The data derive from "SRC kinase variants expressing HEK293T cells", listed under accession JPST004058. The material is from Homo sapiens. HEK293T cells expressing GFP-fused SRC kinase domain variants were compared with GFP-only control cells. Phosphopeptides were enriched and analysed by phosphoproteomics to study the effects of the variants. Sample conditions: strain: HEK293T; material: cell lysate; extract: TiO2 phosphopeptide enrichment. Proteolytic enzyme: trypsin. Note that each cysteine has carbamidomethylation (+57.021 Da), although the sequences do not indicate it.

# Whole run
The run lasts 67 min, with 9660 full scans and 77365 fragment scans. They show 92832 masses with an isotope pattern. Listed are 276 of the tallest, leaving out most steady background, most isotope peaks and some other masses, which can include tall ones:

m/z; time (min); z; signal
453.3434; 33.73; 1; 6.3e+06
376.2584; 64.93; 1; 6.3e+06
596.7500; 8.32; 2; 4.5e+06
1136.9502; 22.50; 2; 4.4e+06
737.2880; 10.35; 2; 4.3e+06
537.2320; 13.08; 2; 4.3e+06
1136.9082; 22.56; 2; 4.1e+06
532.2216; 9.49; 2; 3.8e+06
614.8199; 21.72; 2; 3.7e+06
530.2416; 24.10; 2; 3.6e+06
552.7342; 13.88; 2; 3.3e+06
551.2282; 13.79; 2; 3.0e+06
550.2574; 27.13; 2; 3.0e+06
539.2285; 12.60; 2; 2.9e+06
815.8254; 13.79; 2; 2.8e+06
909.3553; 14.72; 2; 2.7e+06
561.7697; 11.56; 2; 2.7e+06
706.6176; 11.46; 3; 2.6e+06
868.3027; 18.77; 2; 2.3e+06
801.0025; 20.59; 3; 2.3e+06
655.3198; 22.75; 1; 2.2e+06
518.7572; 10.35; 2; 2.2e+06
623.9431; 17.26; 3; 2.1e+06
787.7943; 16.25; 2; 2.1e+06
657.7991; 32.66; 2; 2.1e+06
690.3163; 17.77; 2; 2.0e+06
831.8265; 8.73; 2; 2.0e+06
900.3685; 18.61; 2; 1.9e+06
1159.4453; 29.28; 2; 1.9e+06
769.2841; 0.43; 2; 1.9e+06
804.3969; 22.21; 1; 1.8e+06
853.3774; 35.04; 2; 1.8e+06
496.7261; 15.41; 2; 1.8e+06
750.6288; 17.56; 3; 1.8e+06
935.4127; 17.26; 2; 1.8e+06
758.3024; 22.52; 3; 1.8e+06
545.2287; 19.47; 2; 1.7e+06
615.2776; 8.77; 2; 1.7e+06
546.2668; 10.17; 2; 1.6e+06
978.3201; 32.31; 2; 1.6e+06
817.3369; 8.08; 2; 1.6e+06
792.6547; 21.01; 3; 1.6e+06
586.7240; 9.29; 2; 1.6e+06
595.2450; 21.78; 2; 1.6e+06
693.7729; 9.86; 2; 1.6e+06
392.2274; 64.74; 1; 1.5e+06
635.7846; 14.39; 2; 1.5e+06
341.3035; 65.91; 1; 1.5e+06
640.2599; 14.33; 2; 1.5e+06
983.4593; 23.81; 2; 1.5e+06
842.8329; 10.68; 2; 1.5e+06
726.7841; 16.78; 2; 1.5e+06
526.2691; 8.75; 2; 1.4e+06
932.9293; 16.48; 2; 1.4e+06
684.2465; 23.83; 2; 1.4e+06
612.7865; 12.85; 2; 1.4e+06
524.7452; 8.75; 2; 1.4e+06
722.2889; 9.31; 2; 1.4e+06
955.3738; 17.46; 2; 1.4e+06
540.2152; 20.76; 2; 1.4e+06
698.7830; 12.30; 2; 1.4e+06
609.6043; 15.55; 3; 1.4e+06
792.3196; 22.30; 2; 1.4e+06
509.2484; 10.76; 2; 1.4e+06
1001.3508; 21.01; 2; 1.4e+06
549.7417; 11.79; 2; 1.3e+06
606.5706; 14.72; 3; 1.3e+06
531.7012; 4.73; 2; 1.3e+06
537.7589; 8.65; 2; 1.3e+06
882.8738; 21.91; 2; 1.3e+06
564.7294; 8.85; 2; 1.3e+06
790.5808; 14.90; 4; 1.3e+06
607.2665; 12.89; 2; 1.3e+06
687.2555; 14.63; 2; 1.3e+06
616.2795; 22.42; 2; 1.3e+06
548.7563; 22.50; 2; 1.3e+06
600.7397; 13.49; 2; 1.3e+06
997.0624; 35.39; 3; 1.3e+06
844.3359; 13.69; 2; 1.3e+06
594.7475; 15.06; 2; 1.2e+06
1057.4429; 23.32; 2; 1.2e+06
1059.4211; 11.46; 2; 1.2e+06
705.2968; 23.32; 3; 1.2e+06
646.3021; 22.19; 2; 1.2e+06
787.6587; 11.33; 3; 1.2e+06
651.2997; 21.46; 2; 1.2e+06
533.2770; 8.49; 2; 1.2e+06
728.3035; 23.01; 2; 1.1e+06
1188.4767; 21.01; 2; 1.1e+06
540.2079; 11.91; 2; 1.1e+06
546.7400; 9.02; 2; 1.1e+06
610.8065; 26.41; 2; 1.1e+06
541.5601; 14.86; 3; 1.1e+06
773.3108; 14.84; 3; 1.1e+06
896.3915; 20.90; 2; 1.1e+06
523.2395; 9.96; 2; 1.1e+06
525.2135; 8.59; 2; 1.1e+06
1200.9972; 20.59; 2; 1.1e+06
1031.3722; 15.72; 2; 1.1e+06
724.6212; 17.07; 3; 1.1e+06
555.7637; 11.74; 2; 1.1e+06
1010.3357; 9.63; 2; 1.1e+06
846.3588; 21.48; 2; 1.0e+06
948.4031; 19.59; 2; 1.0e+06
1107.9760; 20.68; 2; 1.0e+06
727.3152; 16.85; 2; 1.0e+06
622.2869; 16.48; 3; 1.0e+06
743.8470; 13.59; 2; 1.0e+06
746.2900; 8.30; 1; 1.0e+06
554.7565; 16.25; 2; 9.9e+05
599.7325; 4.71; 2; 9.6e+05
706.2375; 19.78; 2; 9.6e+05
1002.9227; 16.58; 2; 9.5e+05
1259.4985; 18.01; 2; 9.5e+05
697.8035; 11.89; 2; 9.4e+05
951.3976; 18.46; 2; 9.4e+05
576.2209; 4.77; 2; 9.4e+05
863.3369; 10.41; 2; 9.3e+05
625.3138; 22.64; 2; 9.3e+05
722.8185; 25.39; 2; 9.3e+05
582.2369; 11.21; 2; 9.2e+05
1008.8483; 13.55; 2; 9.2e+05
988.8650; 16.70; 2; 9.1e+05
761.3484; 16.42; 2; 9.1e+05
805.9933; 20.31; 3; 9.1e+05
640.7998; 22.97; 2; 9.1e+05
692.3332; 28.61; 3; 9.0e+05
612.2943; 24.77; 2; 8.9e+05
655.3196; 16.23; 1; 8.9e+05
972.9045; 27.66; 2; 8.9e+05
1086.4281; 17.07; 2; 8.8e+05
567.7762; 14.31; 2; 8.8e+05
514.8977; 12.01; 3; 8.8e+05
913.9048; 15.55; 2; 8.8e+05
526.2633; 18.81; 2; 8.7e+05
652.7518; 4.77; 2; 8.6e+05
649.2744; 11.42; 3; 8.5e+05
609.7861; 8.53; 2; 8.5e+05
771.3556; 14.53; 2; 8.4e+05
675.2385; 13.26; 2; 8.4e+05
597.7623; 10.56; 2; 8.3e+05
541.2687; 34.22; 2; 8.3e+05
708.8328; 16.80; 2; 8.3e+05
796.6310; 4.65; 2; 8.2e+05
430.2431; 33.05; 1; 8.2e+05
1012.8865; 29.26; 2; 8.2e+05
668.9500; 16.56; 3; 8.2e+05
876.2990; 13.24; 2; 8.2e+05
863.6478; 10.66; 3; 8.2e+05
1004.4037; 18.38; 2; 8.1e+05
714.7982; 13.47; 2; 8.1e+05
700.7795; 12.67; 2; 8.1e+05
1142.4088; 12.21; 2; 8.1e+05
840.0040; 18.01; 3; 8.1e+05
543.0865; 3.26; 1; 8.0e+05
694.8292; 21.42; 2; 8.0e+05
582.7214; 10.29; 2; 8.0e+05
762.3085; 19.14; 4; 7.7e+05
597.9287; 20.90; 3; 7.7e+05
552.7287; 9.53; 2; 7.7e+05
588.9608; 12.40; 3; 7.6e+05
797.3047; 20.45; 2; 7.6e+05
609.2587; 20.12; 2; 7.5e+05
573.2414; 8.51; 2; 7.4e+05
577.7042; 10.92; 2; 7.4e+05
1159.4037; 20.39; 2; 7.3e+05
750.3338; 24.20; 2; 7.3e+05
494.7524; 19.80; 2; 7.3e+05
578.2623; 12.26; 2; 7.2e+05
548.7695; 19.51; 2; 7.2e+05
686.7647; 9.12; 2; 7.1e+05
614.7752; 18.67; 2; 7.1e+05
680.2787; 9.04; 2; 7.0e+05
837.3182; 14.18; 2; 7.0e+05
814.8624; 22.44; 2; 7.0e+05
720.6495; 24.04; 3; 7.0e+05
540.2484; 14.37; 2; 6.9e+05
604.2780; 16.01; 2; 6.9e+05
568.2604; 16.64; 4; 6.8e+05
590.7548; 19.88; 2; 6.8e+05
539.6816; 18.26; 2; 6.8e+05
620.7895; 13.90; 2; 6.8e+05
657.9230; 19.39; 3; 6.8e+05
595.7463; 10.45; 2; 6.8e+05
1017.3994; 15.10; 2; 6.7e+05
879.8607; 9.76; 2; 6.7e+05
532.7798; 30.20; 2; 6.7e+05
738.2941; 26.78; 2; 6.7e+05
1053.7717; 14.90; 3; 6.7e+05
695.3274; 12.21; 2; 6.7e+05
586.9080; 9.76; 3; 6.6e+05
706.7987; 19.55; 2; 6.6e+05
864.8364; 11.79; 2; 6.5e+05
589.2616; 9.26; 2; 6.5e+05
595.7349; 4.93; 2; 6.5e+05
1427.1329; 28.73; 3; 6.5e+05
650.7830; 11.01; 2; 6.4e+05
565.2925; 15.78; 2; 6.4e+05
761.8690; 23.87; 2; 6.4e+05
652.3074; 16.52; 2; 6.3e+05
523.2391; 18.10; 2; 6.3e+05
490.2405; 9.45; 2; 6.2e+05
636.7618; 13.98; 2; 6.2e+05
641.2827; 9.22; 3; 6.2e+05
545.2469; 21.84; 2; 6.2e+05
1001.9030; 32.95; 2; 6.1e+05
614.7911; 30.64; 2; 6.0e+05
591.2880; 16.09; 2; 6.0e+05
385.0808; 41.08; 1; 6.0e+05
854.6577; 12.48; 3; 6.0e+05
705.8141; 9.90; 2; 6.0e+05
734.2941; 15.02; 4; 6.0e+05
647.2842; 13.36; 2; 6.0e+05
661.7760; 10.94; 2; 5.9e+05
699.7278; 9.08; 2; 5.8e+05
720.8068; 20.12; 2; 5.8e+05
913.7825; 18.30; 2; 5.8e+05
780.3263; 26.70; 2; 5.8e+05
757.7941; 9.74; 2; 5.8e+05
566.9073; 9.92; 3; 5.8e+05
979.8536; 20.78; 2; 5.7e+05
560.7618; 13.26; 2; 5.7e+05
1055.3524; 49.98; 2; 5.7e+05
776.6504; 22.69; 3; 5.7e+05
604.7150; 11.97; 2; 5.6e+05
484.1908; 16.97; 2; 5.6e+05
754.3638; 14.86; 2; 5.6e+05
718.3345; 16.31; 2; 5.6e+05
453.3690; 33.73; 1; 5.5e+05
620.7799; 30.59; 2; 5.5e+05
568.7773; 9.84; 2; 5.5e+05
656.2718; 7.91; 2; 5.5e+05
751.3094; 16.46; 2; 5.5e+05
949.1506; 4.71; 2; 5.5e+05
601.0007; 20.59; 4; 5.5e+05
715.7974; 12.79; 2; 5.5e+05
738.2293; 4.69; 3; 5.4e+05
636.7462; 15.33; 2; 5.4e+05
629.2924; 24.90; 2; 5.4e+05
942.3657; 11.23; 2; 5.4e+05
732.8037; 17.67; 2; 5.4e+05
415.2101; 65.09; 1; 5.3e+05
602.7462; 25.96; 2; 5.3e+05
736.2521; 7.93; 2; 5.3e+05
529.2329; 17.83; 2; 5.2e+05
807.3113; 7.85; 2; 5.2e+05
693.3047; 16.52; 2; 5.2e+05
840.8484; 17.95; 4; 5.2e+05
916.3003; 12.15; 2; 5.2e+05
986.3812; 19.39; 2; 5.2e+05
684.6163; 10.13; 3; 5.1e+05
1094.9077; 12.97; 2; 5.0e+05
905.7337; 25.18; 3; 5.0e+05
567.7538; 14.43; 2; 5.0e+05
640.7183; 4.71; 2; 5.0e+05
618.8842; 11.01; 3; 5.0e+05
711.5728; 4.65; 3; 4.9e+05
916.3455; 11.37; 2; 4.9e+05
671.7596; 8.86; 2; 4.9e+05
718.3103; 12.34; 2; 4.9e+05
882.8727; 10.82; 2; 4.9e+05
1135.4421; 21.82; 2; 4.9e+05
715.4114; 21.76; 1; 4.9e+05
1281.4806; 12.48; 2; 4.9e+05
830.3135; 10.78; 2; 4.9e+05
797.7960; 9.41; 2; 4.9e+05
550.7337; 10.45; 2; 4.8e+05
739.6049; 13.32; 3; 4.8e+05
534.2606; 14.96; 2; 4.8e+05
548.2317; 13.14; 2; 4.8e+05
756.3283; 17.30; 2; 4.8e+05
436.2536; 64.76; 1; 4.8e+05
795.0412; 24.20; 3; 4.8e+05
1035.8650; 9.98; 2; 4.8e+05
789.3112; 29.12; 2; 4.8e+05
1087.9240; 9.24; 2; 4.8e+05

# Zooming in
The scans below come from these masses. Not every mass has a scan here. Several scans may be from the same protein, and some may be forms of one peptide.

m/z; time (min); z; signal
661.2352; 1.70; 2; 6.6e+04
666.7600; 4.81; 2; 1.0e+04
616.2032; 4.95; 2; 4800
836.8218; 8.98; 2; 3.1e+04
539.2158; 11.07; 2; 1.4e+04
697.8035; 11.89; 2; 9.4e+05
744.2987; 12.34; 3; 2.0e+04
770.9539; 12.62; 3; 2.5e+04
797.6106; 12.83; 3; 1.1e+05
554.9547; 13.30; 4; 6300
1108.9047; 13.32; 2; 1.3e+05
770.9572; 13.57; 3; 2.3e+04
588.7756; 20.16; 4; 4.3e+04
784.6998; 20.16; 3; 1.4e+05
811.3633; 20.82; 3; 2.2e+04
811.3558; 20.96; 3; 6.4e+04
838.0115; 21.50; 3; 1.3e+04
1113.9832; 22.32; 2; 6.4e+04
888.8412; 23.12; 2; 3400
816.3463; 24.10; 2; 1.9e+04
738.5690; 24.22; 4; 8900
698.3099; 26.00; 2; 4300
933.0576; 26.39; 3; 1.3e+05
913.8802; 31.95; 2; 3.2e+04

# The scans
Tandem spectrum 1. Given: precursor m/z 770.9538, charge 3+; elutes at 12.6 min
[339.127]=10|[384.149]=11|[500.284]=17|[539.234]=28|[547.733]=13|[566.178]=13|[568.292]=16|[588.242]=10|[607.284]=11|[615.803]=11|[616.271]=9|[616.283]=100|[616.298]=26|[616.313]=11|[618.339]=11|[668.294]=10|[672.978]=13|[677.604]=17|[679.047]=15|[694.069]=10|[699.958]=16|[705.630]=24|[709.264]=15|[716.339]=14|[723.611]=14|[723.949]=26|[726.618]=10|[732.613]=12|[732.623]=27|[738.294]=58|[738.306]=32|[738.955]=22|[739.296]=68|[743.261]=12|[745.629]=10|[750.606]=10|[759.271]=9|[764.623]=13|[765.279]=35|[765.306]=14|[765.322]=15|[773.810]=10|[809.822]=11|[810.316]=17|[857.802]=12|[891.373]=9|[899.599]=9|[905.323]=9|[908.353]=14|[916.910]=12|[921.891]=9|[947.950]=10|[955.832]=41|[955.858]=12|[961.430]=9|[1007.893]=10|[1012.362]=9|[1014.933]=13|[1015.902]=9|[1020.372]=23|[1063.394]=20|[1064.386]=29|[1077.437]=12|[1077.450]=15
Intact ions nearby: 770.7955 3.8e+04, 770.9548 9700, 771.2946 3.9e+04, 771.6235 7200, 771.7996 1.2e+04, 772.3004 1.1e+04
Peptide: GQSQTS(ph)PDHRSDTS(ph)S(ph)PEVR
Confidence: doubtful
Lower-ranked matches: GQSQTSPDHRS(ph)DTS(ph)S(ph)PEVR (doubtful); GQSQTS(ph)PDHRS(ph)DTSS(ph)PEVR (doubtful); GQSQTSPDHRSDT(ph)S(ph)S(ph)PEVR (doubtful)
Localization is not certain.
Source protein: Serine/arginine repetitive matrix protein 2 (SRRM2, Q9UQ35), if the peptide is right
Peak labels (first sequence): 500.284 (y4); 905.323 (y14^2); 1063.394 (y17^2); 709.264 (y17^3); 739.296 (b13^2); 773.810 (b14-H3PO4^2); 738.294 (precursor-H3PO4^3); 765.279 (precursor-NH3^3)

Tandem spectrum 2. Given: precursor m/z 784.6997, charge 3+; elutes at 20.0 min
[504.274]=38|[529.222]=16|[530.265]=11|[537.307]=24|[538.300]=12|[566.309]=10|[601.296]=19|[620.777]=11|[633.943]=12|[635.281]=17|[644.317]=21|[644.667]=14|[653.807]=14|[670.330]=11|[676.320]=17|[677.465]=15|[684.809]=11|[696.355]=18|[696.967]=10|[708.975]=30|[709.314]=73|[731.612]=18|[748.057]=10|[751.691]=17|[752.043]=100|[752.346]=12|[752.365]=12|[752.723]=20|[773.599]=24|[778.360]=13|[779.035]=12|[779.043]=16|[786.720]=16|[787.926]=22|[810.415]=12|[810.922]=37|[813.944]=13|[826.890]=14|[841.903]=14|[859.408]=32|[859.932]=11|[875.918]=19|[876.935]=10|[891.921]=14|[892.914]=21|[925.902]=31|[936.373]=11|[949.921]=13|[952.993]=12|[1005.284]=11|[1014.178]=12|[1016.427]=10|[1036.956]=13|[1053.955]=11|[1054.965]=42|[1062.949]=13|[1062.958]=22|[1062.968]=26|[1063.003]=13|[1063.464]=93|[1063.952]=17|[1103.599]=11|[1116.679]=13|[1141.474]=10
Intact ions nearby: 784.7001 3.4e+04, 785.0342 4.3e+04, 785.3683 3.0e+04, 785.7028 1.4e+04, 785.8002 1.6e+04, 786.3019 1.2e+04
Peptide: VKPET(ph)PPRQS(ph)HSGSISPYPK
Confidence: tentative
Lower-ranked matches: VKPET(ph)PPRQSHS(ph)GSISPYPK (doubtful); VKPET(ph)PPRQSHSGSIS(ph)PYPK (doubtful); VKPET(ph)PPRQSHSGS(ph)ISPYPK (doubtful)
Localization is not certain.
Source protein: Serine/arginine repetitive matrix protein 2 (SRRM2, Q9UQ35)
Peak labels (first sequence): 504.274 (y4); 859.408 (y15^2); 949.921 (y16^2); 1062.958 (y18^2); 708.975 (y18^3); 635.281 (b5); 709.314 (b11^2); 1054.965 (b18^2); 810.415 (y15-H3PO4^2); 1053.955 (y18-H2O^2); 537.307 (b5-H3PO4); 875.918 (b16-H3PO4^2); 752.043 (precursor-H3PO4^3); 779.035 (precursor-NH3^3)

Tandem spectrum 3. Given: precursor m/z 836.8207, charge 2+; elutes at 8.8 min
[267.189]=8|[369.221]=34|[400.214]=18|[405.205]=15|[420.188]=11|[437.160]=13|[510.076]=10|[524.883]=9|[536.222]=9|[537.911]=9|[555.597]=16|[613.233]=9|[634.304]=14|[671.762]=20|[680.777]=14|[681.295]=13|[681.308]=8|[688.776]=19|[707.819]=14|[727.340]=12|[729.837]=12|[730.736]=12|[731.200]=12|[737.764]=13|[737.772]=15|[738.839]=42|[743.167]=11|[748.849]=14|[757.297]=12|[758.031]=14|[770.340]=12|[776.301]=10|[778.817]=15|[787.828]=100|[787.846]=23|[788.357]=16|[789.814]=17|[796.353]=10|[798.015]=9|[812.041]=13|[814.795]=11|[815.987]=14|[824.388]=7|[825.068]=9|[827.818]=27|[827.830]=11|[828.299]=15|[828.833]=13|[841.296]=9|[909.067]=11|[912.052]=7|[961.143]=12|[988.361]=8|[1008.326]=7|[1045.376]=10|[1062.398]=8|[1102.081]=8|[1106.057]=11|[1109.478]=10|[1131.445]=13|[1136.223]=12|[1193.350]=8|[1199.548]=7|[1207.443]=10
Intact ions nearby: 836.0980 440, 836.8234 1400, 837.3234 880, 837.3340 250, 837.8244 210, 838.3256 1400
Peptide: TPSRHSCS(ph)GSS(ph)PPR
Confidence: doubtful
Lower-ranked matches: TPSRHS(ph)CSGSS(ph)PPR (doubtful); TPS(ph)RHSCSGSS(ph)PPR (doubtful); TPSRHSCSGS(ph)S(ph)PPR (doubtful)
Localization is not certain.
Source protein: Serine/arginine repetitive matrix protein 2 (SRRM2, Q9UQ35), if the peptide is right
Peak labels (first sequence): 369.221 (y3); 536.222 (y4); 737.772 (y12^2); 688.776 (y12-H3PO4^2); 787.828 (precursor-H3PO4^2); 827.818 (precursor-H2O^2); 828.299 (precursor-NH3^2)

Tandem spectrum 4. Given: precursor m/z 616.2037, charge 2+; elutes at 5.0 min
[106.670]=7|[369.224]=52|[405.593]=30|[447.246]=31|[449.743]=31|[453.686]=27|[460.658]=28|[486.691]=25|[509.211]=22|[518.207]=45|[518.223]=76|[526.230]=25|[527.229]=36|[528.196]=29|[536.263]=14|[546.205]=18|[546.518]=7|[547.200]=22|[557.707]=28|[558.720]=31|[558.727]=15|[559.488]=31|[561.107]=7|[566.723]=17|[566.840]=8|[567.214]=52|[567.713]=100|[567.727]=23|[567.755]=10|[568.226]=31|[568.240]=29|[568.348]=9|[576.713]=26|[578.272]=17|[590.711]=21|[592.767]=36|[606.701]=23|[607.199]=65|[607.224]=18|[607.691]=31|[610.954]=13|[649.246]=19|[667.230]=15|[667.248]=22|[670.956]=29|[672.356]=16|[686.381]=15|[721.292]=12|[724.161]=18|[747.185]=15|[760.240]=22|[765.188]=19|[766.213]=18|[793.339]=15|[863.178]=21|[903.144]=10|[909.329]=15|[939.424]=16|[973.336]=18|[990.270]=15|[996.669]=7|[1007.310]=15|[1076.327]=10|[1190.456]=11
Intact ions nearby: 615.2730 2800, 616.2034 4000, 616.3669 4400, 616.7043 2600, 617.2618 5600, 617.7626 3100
Peptide: HSCS(ph)GSS(ph)PPR
Confidence: doubtful
Lower-ranked matches: HSCSGS(ph)S(ph)PPR (doubtful); HSCS(ph)GS(ph)SPPR (doubtful)
Localization is not certain.
Source protein: Serine/arginine repetitive matrix protein 2 (SRRM2, Q9UQ35), if the peptide is right
Peak labels (first sequence): 369.224 (y3); 1007.310 (y8); 863.178 (b7); 518.207 (y4-H2O); 909.329 (y8-H3PO4); 990.270 (y8-NH3); 1076.327 (y9-H2O); 765.188 (b7-H3PO4); 567.214 (precursor-H3PO4^2); 607.199 (precursor-H2O^2); 607.691 (precursor-NH3^2)

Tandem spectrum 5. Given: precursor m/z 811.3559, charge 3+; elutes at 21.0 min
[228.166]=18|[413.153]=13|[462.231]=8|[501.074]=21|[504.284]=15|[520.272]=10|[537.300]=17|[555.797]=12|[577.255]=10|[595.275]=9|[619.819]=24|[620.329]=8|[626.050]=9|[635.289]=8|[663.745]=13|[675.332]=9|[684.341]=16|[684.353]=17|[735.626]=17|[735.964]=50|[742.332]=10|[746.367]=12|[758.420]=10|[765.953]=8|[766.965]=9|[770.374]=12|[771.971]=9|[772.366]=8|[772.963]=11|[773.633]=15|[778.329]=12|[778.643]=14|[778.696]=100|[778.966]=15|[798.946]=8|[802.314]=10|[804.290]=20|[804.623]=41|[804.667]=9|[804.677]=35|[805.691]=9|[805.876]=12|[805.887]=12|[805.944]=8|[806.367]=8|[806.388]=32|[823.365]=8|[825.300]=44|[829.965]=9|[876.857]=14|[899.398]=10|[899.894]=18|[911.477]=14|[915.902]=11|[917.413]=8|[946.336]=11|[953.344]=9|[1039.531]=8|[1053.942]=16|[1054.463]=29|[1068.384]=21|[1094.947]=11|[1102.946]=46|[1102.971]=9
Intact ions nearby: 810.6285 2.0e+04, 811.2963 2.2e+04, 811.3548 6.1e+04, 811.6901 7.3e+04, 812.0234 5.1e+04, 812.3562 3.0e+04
Peptide: VKPET(ph)PPRQSHS(ph)GSIS(ph)PYPK
Confidence: doubtful
Lower-ranked matches: VKPET(ph)PPRQSHS(ph)GS(ph)ISPYPK (doubtful); VKPET(ph)PPRQSHSGS(ph)IS(ph)PYPK (doubtful)
Localization is not certain.
Source protein: Serine/arginine repetitive matrix protein 2 (SRRM2, Q9UQ35), if the peptide is right
Peak labels (first sequence): 504.284 (y4); 899.398 (y15^2); 1102.946 (y18^2); 778.329 (y19^3); 228.166 (b2); 635.289 (b5); 1094.947 (b18^2); 1053.942 (y18-H3PO4^2); 537.300 (b5-H3PO4); 620.329 (b11-H3PO4^2); 915.902 (b16-H3PO4^2); 778.696 (precursor-H3PO4^3); 805.691 (precursor-NH3^3); 899.894 (y15^2 isotope)

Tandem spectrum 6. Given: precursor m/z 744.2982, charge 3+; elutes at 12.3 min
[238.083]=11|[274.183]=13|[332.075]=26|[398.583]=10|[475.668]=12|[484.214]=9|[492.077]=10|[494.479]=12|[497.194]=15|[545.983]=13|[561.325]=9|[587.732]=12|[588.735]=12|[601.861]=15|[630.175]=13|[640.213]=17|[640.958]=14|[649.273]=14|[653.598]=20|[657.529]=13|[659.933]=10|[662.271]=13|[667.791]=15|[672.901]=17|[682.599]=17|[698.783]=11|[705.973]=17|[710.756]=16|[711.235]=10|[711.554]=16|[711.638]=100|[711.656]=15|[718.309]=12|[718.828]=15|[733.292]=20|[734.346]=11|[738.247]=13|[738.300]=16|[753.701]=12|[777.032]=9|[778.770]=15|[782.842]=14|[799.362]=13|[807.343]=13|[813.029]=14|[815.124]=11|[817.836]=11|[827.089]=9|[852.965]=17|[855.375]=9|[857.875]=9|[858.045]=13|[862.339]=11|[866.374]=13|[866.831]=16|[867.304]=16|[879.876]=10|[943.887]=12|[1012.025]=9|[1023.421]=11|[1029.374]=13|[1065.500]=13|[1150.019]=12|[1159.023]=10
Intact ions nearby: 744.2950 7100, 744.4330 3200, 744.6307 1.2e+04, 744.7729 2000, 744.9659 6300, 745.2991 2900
Peptide: GQSQTS(ph)PDHRSDTSS(ph)PEVR
Confidence: doubtful
Lower-ranked matches: GQS(ph)QTSPDHRSDTSS(ph)PEVR (doubtful); GQSQT(ph)SPDHRSDTSS(ph)PEVR (doubtful)
Localization is not certain.
Source protein: Serine/arginine repetitive matrix protein 2 (SRRM2, Q9UQ35), if the peptide is right
Peak labels (first sequence): 274.183 (y2); 855.375 (y7); 653.598 (y16^3); 1023.421 (y17^2); 682.599 (y17^3); 587.732 (b10^2); 649.273 (y5-H2O); 484.214 (b5-H2O); 711.638 (precursor-H3PO4^3); 738.300 (precursor-H2O^3)

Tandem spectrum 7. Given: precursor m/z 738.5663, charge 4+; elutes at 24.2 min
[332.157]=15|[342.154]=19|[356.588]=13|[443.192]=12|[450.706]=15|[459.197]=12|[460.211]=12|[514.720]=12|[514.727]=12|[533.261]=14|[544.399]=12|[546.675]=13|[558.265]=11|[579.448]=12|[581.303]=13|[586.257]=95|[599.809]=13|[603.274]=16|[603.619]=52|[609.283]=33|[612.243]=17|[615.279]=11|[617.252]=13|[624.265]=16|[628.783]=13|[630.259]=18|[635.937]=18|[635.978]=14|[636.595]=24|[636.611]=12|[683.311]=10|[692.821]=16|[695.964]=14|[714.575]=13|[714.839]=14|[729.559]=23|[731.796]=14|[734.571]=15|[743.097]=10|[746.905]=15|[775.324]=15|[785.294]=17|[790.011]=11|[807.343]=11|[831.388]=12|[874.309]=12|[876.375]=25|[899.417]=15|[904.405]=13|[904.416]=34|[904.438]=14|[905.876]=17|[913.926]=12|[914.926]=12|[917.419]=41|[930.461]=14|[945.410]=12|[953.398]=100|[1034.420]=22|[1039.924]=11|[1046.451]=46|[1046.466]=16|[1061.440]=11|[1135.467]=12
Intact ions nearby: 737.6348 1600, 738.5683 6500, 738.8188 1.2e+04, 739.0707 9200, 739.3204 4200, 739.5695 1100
Peptide: RGEGDAPFSEPGTTSTQRPS(ph)S(ph)PETATK
Confidence: doubtful
Lower-ranked matches: RGEGDAPFSEPGTTSTQRPSS(ph)PET(ph)ATK (doubtful); RGEGDAPFSEPGTTSTQRPSS(ph)PETAT(ph)K (doubtful); RGEGDAPFSEPGTTS(ph)TQRPSS(ph)PETATK (doubtful)
Localization is not certain.
Source protein: Serine/arginine repetitive matrix protein 2 (SRRM2, Q9UQ35), if the peptide is right
Peak labels (first sequence): 617.252 (y10^2); 731.796 (y12^2); 775.324 (y13^2); 876.375 (y15^2); 953.398 (y17^2); 635.937 (y17^3); 1061.440 (y19^2); 586.257 (b6); 683.311 (b7); 342.154 (b7^2); 917.419 (b9); 1046.451 (b10); 904.416 (y17-H3PO4^2); 899.417 (b9-H2O); 514.727 (b10-H2O^2); 692.821 (b14-H2O^2); 558.265 (a6); 332.157 (PFS internal); 615.279 (PFSEPG internal)

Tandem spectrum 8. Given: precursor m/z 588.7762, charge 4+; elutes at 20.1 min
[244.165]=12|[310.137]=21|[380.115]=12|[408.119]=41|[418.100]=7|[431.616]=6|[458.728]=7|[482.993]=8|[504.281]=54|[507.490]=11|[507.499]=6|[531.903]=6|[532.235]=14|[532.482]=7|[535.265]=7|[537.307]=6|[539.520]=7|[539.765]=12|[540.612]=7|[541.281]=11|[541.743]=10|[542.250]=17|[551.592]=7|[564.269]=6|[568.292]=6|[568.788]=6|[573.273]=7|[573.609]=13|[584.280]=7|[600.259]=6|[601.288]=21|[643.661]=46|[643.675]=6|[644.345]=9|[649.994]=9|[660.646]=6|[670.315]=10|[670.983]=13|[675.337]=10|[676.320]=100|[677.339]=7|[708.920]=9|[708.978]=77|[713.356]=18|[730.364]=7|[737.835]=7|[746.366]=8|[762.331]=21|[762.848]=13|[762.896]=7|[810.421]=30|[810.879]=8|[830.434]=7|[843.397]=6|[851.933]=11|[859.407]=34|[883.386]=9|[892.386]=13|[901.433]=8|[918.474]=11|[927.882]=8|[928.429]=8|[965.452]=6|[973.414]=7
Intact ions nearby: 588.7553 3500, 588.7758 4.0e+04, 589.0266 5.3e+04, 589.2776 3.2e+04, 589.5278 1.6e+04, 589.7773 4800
Peptide: VKPET(ph)PPRQSHSGSIS(ph)PYPK
Confidence: leaning
Lower-ranked matches: VKPET(ph)PPRQSHSGS(ph)ISPYPK (doubtful); VKPET(ph)PPRQSHS(ph)GSISPYPK (doubtful)
Localization is not certain.
Source protein: Serine/arginine repetitive matrix protein 2 (SRRM2, Q9UQ35)
Peak labels (first sequence): 244.165 (y2); 504.281 (y4); 810.879 (y14^2); 859.407 (y15^2); 573.273 (y15^3); 708.978 (y18^3); 830.434 (y8-H3PO4); 810.421 (y15-H3PO4^2); 965.452 (y17-H3PO4^2); 537.307 (b5-H3PO4); 408.119 (PET(ph) internal); 573.609 (y15^3 isotope)

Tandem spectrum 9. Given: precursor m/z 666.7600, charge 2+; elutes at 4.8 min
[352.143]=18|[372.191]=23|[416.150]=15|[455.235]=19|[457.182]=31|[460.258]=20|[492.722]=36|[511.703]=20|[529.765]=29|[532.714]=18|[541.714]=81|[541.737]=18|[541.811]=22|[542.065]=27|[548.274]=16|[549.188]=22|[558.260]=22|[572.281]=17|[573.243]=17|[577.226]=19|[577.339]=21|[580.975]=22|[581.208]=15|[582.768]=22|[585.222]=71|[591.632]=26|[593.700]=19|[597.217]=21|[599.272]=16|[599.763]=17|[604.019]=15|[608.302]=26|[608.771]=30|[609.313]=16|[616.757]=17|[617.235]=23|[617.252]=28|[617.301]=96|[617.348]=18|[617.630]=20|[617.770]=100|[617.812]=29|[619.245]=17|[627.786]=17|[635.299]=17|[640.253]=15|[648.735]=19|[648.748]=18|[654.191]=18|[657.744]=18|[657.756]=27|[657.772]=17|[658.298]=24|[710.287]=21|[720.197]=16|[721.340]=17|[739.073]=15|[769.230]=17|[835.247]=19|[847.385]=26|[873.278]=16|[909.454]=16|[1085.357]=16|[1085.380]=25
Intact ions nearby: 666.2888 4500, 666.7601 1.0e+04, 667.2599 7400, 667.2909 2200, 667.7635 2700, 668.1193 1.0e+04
Peptide: YSHS(ph)GSSSPDTK
Confidence: fairly confident
Lower-ranked matches: YSHSGSSS(ph)PDTK (doubtful); YSHSGSS(ph)SPDTK (doubtful)
Localization is not certain.
Source protein: Serine/arginine repetitive matrix protein 2 (SRRM2, Q9UQ35)
Peak labels (first sequence): 721.340 (y7); 541.714 (y10^2); 585.222 (y11^2); 873.278 (b8); 1085.357 (b10); 593.700 (b11^2); 847.385 (y9-H3PO4); 492.722 (y10-H3PO4^2); 532.714 (y10-H2O^2); 457.182 (b4-H3PO4); 617.770 (precursor-H3PO4^2); 657.756 (precursor-H2O^2)

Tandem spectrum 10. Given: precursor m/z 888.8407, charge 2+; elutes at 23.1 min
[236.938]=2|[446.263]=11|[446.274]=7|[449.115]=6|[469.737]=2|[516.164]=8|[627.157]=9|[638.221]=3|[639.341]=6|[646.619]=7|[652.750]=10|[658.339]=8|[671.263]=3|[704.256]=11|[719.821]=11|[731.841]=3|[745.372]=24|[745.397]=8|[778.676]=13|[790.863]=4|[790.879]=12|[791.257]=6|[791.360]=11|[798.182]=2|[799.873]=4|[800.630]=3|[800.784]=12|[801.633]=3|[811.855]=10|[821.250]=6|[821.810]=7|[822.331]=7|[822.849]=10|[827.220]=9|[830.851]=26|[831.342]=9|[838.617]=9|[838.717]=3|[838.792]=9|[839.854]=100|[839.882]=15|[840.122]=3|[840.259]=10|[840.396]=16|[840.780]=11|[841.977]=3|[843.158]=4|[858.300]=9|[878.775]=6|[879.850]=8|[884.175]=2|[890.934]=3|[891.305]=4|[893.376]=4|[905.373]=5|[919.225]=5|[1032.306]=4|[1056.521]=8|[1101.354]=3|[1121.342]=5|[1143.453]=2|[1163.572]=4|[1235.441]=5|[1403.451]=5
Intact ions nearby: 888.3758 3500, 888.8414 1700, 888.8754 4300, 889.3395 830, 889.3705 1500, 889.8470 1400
Peptide: S(ph)SGHSSS(ph)ELSPDAVEK
Confidence: tentative
Lower-ranked matches: S(ph)SGHSS(ph)SELSPDAVEK (doubtful); S(ph)SGHS(ph)SSELSPDAVEK (doubtful); SS(ph)GHSSS(ph)ELSPDAVEK (doubtful)
Localization is not certain.
Source protein: Serine/arginine repetitive matrix protein 2 (SRRM2, Q9UQ35), if the peptide is right
Peak labels (first sequence): 446.263 (y4); 658.339 (y6); 745.372 (y7); 449.115 (b4); 919.225 (b8); 1032.306 (b9); 1056.521 (y10-H3PO4); 821.250 (b8-H3PO4); 652.750 (b13-H3PO4^2); 839.854 (precursor-H3PO4^2)

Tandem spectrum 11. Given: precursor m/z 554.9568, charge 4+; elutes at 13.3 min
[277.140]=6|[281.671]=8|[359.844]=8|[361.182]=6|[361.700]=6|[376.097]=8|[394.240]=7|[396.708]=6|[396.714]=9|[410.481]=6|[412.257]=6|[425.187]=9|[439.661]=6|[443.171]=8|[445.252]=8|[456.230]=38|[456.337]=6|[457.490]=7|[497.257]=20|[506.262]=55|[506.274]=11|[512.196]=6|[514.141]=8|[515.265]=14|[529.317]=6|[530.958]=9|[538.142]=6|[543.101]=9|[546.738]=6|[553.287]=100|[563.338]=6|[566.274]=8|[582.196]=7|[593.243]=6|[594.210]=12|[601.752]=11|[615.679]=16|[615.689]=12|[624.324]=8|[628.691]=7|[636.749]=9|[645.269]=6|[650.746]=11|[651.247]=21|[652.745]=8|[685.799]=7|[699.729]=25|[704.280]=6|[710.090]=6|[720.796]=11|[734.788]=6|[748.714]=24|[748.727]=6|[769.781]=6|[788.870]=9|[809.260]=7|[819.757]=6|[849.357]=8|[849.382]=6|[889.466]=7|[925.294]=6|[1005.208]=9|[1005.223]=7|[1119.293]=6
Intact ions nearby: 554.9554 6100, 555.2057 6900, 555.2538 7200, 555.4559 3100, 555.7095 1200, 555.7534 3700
Peptide: HAS(ph)S(ph)S(ph)PES(ph)PKPAPAPGSHR
Confidence: fairly confident
Source protein: Serine/arginine repetitive matrix protein 2 (SRRM2, Q9UQ35)
Peak labels: 456.230 (y4); 553.287 (y5); 277.140 (y5^2); 624.324 (y6); 396.708 (y8^2); 889.466 (y9); 376.097 (b3); 543.101 (b4); 710.090 (b5); 748.714 (b12^2); 788.870 (y15-H3PO4^2); 1005.208 (b8-H3PO4); 615.689 (b10-H3PO4^2); 699.729 (b12-H3PO4^2)

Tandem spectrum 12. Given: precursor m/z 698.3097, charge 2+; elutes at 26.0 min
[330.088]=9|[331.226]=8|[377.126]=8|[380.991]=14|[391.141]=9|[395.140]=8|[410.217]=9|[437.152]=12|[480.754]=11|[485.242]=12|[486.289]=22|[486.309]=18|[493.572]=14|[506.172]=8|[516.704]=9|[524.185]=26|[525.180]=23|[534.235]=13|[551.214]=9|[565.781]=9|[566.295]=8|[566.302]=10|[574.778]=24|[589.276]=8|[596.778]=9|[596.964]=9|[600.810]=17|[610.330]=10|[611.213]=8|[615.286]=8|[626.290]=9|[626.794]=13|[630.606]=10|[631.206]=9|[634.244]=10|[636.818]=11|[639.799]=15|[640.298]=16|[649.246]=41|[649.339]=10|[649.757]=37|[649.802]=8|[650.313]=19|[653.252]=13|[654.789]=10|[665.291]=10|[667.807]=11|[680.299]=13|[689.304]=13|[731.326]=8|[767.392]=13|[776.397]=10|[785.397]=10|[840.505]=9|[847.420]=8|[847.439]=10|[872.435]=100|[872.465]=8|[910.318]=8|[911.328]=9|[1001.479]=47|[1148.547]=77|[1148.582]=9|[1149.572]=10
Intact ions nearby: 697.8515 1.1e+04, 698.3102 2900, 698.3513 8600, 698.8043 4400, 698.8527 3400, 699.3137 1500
Peptide: SCFESSPDPELK
Confidence: confident
Source protein: Serine/arginine repetitive matrix protein 2 (SRRM2, Q9UQ35)
Peak labels: 486.289 (y4); 785.397 (y7); 872.435 (y8); 1001.479 (y9); 1148.547 (y10); 574.778 (y10^2); 654.789 (y11^2); 395.140 (b3); 524.185 (b4); 611.213 (b5); 910.318 (b8); 767.392 (y7-H2O); 565.781 (y10-H2O^2); 377.126 (b3-H2O); 506.172 (b4-H2O); 689.304 (precursor-H2O^2); 437.152 (CFE internal)

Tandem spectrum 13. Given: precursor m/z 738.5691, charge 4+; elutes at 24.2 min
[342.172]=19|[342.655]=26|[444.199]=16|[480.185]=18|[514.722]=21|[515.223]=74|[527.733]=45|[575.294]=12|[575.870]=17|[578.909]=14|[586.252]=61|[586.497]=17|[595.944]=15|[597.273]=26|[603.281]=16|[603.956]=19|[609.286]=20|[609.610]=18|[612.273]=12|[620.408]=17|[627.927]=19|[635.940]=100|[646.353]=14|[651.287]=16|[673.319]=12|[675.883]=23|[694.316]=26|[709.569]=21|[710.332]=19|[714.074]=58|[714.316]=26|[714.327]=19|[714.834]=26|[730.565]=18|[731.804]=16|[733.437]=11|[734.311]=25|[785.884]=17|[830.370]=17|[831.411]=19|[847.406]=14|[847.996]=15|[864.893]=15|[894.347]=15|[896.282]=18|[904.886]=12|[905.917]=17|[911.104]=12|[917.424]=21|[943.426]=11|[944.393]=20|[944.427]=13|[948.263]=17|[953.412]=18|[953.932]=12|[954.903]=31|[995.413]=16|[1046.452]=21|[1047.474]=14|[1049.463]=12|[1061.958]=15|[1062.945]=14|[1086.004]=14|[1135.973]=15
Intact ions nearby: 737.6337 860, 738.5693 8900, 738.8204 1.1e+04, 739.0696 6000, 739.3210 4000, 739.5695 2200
Peptide: RGEGDAPFSEPGTTSTQRPS(ph)S(ph)PETATK
Confidence: tentative
Lower-ranked matches: RGEGDAPFSEPGTTST(ph)QRPSS(ph)PETATK (doubtful); RGEGDAPFSEPGTTS(ph)TQRPSS(ph)PETATK (doubtful)
Localization is not certain.
Source protein: Serine/arginine repetitive matrix protein 2 (SRRM2, Q9UQ35), if the peptide is right
Peak labels (first sequence): 646.353 (y6); 731.804 (y12^2); 904.886 (y16^2); 953.412 (y17^2); 635.940 (y17^3); 515.223 (b5); 586.252 (b6); 830.370 (b8); 917.424 (b9); 1046.452 (b10); 651.287 (b13^2); 944.393 (y17-H2O^2); 1086.004 (y20-H3PO4^2); 514.722 (b10-H2O^2); 714.074 (precursor-H3PO4^4); 734.311 (precursor-NH3^4); 714.327 (precursor-H3PO4^4 isotope)

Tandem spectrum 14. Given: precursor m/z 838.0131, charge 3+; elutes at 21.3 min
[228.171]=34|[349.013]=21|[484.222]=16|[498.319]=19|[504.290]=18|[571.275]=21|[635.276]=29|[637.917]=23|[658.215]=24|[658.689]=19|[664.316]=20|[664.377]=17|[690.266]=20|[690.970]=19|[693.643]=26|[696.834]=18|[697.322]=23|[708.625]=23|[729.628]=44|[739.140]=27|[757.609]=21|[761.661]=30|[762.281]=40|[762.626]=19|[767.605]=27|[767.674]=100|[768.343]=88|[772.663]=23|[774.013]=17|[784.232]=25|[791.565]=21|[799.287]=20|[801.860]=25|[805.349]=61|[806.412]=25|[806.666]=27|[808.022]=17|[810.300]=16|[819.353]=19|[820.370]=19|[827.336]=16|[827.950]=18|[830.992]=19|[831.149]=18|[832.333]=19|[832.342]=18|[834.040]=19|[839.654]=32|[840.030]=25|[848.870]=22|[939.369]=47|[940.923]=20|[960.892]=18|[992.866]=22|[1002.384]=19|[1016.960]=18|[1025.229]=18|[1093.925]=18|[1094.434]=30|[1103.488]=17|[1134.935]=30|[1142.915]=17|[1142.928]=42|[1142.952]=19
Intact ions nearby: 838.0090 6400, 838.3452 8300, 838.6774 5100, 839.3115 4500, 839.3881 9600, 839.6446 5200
Peptide: no confident match

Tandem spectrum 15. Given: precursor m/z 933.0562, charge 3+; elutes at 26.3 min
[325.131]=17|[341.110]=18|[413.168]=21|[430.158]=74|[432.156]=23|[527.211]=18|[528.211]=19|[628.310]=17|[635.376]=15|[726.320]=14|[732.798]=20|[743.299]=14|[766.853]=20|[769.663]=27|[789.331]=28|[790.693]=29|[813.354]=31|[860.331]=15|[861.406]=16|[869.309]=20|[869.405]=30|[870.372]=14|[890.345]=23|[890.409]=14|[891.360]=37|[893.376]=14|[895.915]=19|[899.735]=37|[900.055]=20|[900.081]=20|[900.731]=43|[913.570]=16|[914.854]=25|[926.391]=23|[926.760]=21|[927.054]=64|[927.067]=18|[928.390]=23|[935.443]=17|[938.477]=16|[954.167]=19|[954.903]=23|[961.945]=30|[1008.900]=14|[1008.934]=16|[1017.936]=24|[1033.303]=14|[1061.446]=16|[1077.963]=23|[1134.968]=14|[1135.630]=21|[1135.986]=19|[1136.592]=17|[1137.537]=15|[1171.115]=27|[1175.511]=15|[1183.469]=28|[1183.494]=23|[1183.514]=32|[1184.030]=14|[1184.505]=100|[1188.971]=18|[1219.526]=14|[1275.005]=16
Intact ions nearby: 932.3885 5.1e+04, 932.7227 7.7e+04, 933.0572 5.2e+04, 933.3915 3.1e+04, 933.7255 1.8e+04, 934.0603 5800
Peptide: GEGDAPFSEPGTTSTQRPS(ph)S(ph)PETATK as its M+2 isotope
Confidence: doubtful
Lower-ranked matches: GEGDAPFSEPGTTS(ph)TQRPSS(ph)PETATK as its M+2 isotope (doubtful); GEGDAPFSEPGTTSTQRPSS(ph)PET(ph)ATK as its M+2 isotope (doubtful); GEGDAPFSEPGTTSTQRPSS(ph)PETAT(ph)K as its M+2 isotope (doubtful)
Localization is not certain.
Source protein: Serine/arginine repetitive matrix protein 2 (SRRM2, Q9UQ35), if the peptide is right
Peak labels (first sequence): 813.354 (y7); 1017.936 (y18^2); 1061.446 (y19^2); 1134.968 (y20^2); 1183.494 (y21^2); 870.372 (y24^3); 430.158 (b5); 527.211 (b6); 890.345 (b9); 726.320 (y13-H3PO4^2); 1008.934 (y18-H2O^2); 341.110 (b4-H2O); 743.299 (b8-H2O); 899.735 (precursor-H3PO4^3); 926.391 (precursor-H2O^3); 528.211 (b6 isotope)

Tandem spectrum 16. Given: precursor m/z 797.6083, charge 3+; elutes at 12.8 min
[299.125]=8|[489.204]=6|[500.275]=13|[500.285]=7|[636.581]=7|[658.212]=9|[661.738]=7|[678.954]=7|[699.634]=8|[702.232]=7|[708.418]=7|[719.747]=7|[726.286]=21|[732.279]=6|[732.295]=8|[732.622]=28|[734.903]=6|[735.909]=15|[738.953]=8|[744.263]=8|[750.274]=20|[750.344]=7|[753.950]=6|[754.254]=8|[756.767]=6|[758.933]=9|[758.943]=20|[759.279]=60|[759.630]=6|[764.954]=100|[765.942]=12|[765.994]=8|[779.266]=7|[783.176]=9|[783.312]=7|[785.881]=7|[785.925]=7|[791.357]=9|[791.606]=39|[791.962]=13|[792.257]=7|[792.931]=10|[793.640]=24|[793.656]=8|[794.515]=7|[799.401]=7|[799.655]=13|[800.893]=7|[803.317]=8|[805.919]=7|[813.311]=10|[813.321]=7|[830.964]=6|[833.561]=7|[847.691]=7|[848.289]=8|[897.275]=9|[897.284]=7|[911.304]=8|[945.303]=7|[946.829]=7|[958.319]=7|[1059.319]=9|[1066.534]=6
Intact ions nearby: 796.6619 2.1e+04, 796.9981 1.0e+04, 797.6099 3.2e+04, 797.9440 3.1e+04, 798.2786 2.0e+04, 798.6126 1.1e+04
Peptide: GQSQTS(ph)PDHRS(ph)DTS(ph)S(ph)PEVR
Confidence: doubtful
Lower-ranked matches: GQSQTS(ph)PDHRSDT(ph)S(ph)S(ph)PEVR (doubtful)
Localization is not certain.
Source protein: Serine/arginine repetitive matrix protein 2 (SRRM2, Q9UQ35), if the peptide is right
Peak labels (first sequence): 500.285 (y4); 945.303 (y14^2); 735.909 (y17^3); 779.266 (b13^2); 1059.319 (b17^2); 946.829 (y15-H3PO4^2); 783.312 (b8-H3PO4); 719.747 (b12-H2O^2); 897.284 (b15-H3PO4^2); 764.954 (precursor-H3PO4^3); 791.606 (precursor-H2O^3)

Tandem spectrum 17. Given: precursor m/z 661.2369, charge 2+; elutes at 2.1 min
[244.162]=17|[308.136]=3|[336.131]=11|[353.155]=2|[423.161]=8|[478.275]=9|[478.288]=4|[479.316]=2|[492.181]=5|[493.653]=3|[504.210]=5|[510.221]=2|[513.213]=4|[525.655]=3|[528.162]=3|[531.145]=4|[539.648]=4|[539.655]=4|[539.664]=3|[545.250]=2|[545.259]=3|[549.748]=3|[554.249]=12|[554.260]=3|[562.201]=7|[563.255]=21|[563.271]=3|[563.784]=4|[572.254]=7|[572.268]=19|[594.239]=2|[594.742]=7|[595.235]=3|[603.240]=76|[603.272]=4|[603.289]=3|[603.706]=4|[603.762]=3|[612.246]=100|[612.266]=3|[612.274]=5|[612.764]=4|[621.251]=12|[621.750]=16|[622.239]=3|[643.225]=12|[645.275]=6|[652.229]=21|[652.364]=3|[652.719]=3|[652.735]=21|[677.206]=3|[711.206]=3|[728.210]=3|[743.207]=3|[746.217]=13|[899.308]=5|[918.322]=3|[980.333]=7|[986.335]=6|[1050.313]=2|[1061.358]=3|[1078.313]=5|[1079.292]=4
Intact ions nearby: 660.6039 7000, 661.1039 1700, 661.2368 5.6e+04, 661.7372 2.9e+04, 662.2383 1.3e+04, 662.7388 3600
Peptide: (pyro)-QSHSS(ph)SS(ph)PHPK
Confidence: leaning
Lower-ranked matches: (pyro)-QSHSSS(ph)S(ph)PHPK (doubtful)
Localization is not certain.
Source protein: Serine/arginine repetitive matrix protein 2 (SRRM2, Q9UQ35)
Peak labels (first sequence): 244.162 (y2); 478.275 (y4); 645.275 (y5); 899.308 (y7); 986.335 (y8); 562.201 (y9^2); 336.131 (b3); 423.161 (b4); 1078.313 (b9); 539.655 (b9^2); 513.213 (y9-H3PO4^2); 492.181 (b5-H3PO4); 746.217 (b7-H3PO4); 980.333 (b9-H3PO4); 531.145 (b9-NH3^2); 308.136 (a3); 1050.313 (a9); 612.246 (precursor-H3PO4^2); 652.229 (precursor-H2O^2); 652.719 (precursor-NH3^2); 652.735 (precursor-H2O^2 isotope)

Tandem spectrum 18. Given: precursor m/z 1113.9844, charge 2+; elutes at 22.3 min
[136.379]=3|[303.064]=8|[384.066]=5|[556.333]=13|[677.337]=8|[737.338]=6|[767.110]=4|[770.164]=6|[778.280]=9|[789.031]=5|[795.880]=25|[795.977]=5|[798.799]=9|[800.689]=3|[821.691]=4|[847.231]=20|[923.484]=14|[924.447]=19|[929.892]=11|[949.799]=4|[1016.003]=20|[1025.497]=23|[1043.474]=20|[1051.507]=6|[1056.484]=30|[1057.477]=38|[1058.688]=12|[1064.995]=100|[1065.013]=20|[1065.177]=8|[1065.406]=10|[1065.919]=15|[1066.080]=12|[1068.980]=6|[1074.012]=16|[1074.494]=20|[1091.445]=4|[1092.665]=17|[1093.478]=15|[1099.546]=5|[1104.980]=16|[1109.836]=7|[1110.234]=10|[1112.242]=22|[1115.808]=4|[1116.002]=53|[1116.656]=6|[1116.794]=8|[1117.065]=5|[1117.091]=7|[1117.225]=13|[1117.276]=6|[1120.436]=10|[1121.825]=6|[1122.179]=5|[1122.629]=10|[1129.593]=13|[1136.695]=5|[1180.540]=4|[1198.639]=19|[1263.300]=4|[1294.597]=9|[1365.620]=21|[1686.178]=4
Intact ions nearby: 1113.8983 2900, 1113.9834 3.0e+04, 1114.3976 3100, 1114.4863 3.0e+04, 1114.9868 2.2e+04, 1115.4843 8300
Peptide: (pyro)-QGSITS(ph)PQANEQSVT(ph)PQRR
Confidence: leaning
Lower-ranked matches: (pyro)-QGS(ph)ITSPQANEQSVT(ph)PQRR (doubtful); (pyro)-QGSIT(ph)SPQANEQSVT(ph)PQRR (doubtful)
Localization is not certain.
Source protein: Serine/arginine repetitive matrix protein 2 (SRRM2, Q9UQ35)
Peak labels (first sequence): 556.333 (y4); 737.338 (y5); 1051.507 (y8); 1180.540 (y9); 1294.597 (y10); 1365.620 (y11); 795.880 (y13^2); 929.892 (y15^2); 1064.995 (precursor-H3PO4^2); 1104.980 (precursor-H2O^2)

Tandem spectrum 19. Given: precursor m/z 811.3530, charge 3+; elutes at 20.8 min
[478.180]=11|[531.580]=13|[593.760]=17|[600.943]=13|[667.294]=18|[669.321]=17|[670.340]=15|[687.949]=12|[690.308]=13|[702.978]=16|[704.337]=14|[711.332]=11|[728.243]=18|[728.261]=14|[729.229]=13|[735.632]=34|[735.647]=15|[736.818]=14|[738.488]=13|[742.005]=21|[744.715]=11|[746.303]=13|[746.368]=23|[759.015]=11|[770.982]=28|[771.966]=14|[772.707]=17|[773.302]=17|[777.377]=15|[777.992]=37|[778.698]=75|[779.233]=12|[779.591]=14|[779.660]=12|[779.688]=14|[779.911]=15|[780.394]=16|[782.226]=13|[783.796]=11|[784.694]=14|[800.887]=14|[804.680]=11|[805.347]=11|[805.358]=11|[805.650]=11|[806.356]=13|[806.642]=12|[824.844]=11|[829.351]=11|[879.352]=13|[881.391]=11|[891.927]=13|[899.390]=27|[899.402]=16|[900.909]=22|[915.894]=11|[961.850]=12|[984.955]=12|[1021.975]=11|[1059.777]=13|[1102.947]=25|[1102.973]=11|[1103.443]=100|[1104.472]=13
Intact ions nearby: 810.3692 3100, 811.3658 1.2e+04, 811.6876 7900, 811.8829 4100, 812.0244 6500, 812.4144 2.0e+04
Peptide: VKPET(ph)PPRQSHS(ph)GSIS(ph)PYPK
Confidence: doubtful
Source protein: Serine/arginine repetitive matrix protein 2 (SRRM2, Q9UQ35), if the peptide is right
Peak labels: 899.390 (y15^2); 1102.947 (y18^2); 735.632 (y18^3); 669.321 (b11^2); 824.844 (b14^2); 881.391 (b15^2); 915.894 (b16-H3PO4^2); 778.698 (precursor-H3PO4^3); 805.347 (precursor-H2O^3)

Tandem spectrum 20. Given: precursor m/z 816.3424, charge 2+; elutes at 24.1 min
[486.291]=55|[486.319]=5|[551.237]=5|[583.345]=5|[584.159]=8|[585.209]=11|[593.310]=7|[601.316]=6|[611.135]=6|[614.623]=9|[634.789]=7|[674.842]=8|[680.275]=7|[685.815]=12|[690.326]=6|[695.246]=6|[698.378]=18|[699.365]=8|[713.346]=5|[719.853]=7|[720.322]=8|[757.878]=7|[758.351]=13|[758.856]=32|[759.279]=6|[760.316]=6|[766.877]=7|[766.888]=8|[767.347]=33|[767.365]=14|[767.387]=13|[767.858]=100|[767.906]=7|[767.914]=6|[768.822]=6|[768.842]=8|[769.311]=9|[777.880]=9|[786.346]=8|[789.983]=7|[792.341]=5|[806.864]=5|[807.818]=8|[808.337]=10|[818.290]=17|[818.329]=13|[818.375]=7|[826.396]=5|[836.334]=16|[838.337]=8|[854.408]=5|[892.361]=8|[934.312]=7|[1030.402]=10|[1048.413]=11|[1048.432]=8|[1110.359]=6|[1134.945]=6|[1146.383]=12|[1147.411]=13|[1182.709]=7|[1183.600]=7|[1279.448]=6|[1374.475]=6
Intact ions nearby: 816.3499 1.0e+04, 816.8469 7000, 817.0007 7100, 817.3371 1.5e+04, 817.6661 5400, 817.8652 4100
Peptide: RSCFESS(ph)PDPELK
Confidence: leaning
Lower-ranked matches: RSCFES(ph)SPDPELK (doubtful)
Localization is not certain.
Source protein: Serine/arginine repetitive matrix protein 2 (SRRM2, Q9UQ35)
Peak labels (first sequence): 486.291 (y4); 601.316 (y5); 698.378 (y6); 551.237 (b4); 680.275 (b5); 934.312 (b7); 1146.383 (b9); 767.387 (y7-H3PO4); 836.334 (b7-H3PO4); 1048.413 (b9-H3PO4); 767.347 (precursor-H3PO4^2); 807.818 (precursor-NH3^2)

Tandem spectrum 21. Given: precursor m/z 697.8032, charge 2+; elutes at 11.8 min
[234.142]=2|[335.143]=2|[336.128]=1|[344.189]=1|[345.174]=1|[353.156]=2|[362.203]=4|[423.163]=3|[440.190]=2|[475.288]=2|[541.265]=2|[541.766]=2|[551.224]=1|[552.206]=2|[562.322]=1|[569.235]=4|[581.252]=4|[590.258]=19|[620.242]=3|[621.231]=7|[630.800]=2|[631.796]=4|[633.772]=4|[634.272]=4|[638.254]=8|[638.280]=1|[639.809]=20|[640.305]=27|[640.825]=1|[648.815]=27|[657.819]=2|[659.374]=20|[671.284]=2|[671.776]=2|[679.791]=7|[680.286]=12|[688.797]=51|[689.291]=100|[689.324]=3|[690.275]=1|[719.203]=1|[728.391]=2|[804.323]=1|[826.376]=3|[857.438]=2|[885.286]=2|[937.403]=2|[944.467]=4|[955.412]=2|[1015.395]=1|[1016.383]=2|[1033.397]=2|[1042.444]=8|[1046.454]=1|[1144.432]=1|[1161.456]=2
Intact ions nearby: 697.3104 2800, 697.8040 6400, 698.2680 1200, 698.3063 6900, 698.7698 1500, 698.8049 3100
Peptide: QSHSES(ph)PSLQSK
Confidence: confident
Source protein: Serine/arginine repetitive matrix protein 2 (SRRM2, Q9UQ35)
Peak labels: 234.142 (y2); 362.203 (y3); 475.288 (y4); 562.322 (y5); 659.374 (y6); 826.376 (y7); 955.412 (y8); 1042.444 (y9); 590.258 (y10^2); 633.772 (y11^2); 353.156 (b3); 440.190 (b4); 569.235 (b5); 1033.397 (b9); 1161.456 (b10); 344.189 (y3-H2O); 345.174 (y3-NH3); 728.391 (y7-H3PO4); 857.438 (y8-H3PO4); 937.403 (y8-H2O); 944.467 (y9-H3PO4); 541.265 (y10-H3PO4^2); 581.252 (y10-H2O^2); 335.143 (b3-H2O); 336.128 (b3-NH3); 423.163 (b4-NH3); 551.224 (b5-H2O); 552.206 (b5-NH3); 638.254 (b6-H3PO4); 719.203 (b6-NH3); 1015.395 (b9-H2O); 1016.383 (b9-NH3); 1144.432 (b10-NH3); 648.815 (precursor-H3PO4^2); 688.797 (precursor-H2O^2); 689.291 (precursor-NH3^2); 541.766 (y10-H3PO4^2 isotope); 634.272 (y11^2 isotope)

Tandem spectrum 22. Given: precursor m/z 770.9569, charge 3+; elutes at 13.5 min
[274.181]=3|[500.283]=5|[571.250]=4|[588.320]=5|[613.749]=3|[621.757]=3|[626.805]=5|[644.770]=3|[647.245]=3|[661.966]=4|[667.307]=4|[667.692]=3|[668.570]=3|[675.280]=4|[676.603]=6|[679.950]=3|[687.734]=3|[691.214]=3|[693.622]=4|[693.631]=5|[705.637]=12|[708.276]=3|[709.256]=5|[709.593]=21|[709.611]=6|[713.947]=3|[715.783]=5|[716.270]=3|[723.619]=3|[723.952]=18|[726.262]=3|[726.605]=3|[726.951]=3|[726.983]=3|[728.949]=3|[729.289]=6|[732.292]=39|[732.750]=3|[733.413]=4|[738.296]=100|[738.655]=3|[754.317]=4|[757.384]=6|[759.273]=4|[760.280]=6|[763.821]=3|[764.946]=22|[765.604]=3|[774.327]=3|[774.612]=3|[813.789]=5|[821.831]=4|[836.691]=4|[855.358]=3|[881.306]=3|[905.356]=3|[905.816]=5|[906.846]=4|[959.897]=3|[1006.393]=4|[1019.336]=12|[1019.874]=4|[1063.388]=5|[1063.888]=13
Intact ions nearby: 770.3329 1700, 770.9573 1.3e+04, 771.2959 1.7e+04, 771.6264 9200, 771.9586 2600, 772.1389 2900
Peptide: GQSQTS(ph)PDHRS(ph)DTSS(ph)PEVR
Confidence: tentative
Lower-ranked matches: GQSQTS(ph)PDHRS(ph)DTS(ph)SPEVR (doubtful); GQSQT(ph)SPDHRS(ph)DTSS(ph)PEVR (doubtful); GQSQT(ph)SPDHRS(ph)DTS(ph)SPEVR (doubtful)
Localization is not certain.
Source protein: Serine/arginine repetitive matrix protein 2 (SRRM2, Q9UQ35)
Peak labels (first sequence): 500.283 (y4); 754.317 (y6); 855.358 (y7); 647.245 (y10^2); 715.783 (y11^2); 821.831 (y13^2); 1019.874 (y16^2); 1063.388 (y17^2); 709.256 (y17^3); 881.306 (b8); 1019.336 (b17^2); 757.384 (y7-H3PO4); 906.846 (y15-H3PO4^2); 571.250 (b6-H3PO4); 813.789 (b14-H2O^2); 905.816 (b16-H3PO4^2); 738.296 (precursor-H3PO4^3); 764.946 (precursor-H2O^3)

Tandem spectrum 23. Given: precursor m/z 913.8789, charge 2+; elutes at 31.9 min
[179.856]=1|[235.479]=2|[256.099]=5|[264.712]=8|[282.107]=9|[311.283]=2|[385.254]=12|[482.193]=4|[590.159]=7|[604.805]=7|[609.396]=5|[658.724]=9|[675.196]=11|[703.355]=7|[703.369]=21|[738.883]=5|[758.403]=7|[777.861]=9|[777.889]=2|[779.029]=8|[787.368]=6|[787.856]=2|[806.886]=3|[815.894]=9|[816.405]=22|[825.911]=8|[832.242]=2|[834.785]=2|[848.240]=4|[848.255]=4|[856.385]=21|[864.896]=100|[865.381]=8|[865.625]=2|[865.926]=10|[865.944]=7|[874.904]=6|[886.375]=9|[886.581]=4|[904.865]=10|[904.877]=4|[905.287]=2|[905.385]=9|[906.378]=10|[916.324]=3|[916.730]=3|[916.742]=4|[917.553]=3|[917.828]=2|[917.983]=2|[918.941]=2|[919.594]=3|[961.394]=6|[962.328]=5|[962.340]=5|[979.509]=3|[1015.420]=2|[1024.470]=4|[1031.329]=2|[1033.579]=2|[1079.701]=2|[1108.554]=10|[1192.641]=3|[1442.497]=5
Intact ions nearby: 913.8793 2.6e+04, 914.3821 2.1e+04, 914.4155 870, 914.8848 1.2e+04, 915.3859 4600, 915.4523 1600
Peptide: none found

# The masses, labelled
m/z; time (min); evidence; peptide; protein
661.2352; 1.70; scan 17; (pyro)-QSHSS(ph)SS(ph)PHPK (site uncertain); SRRM2
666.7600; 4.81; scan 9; YSHS(ph)GSSSPDTK (site uncertain); SRRM2
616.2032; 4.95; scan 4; HSCS(ph)GSS(ph)PPR (only a guess); SRRM2, if the peptide is right
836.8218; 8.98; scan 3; TPSRHSCS(ph)GSS(ph)PPR (only a guess); SRRM2, if the peptide is right
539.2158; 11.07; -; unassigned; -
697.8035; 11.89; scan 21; QSHSES(ph)PSLQSK; SRRM2
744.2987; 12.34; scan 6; GQSQTS(ph)PDHRSDTSS(ph)PEVR (only a guess); SRRM2, if the peptide is right
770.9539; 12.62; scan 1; GQSQTS(ph)PDHRSDTS(ph)S(ph)PEVR (only a guess); SRRM2, if the peptide is right
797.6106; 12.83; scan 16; GQSQTS(ph)PDHRS(ph)DTS(ph)S(ph)PEVR (only a guess); SRRM2, if the peptide is right
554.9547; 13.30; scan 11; HAS(ph)S(ph)S(ph)PES(ph)PKPAPAPGSHR; SRRM2
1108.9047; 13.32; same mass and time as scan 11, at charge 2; HAS(ph)S(ph)S(ph)PES(ph)PKPAPAPGSHR; SRRM2
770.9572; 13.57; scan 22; GQSQTS(ph)PDHRS(ph)DTSS(ph)PEVR (site uncertain); SRRM2
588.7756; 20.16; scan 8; VKPET(ph)PPRQSHSGSIS(ph)PYPK (site uncertain); SRRM2
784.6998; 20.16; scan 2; VKPET(ph)PPRQS(ph)HSGSISPYPK (site uncertain); SRRM2
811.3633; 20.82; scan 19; VKPET(ph)PPRQSHS(ph)GSIS(ph)PYPK (only a guess); SRRM2, if the peptide is right
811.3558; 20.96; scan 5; VKPET(ph)PPRQSHS(ph)GSIS(ph)PYPK (only a guess); SRRM2, if the peptide is right
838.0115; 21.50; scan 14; unassigned; -
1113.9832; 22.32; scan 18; (pyro)-QGSITS(ph)PQANEQSVT(ph)PQRR (site uncertain); SRRM2
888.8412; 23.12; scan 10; S(ph)SGHSSS(ph)ELSPDAVEK (only a guess); SRRM2, if the peptide is right
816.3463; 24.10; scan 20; RSCFESS(ph)PDPELK (site uncertain); SRRM2
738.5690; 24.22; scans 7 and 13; RGEGDAPFSEPGTTSTQRPS(ph)S(ph)PETATK (only a guess); SRRM2, if the peptide is right
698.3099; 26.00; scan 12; SCFESSPDPELK; SRRM2
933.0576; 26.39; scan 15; GEGDAPFSEPGTTSTQRPS(ph)S(ph)PETATK as its M+2 isotope (only a guess); SRRM2, if the peptide is right
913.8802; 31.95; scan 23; unassigned; -

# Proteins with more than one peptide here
- Scans 2, 8, 9, 11, 12, 17, 18, 20, 21 and 22: 9 peptides of Serine/arginine repetitive matrix protein 2 (SRRM2, Q9UQ35). These scans cover residues 433-451, 833-843, 852-882, 967-998 and 1059-1089 of its 2752 residues. Scans 1, 3, 4, 5, 6, 7, 10, 13, 15, 16 and 19 may belong here too.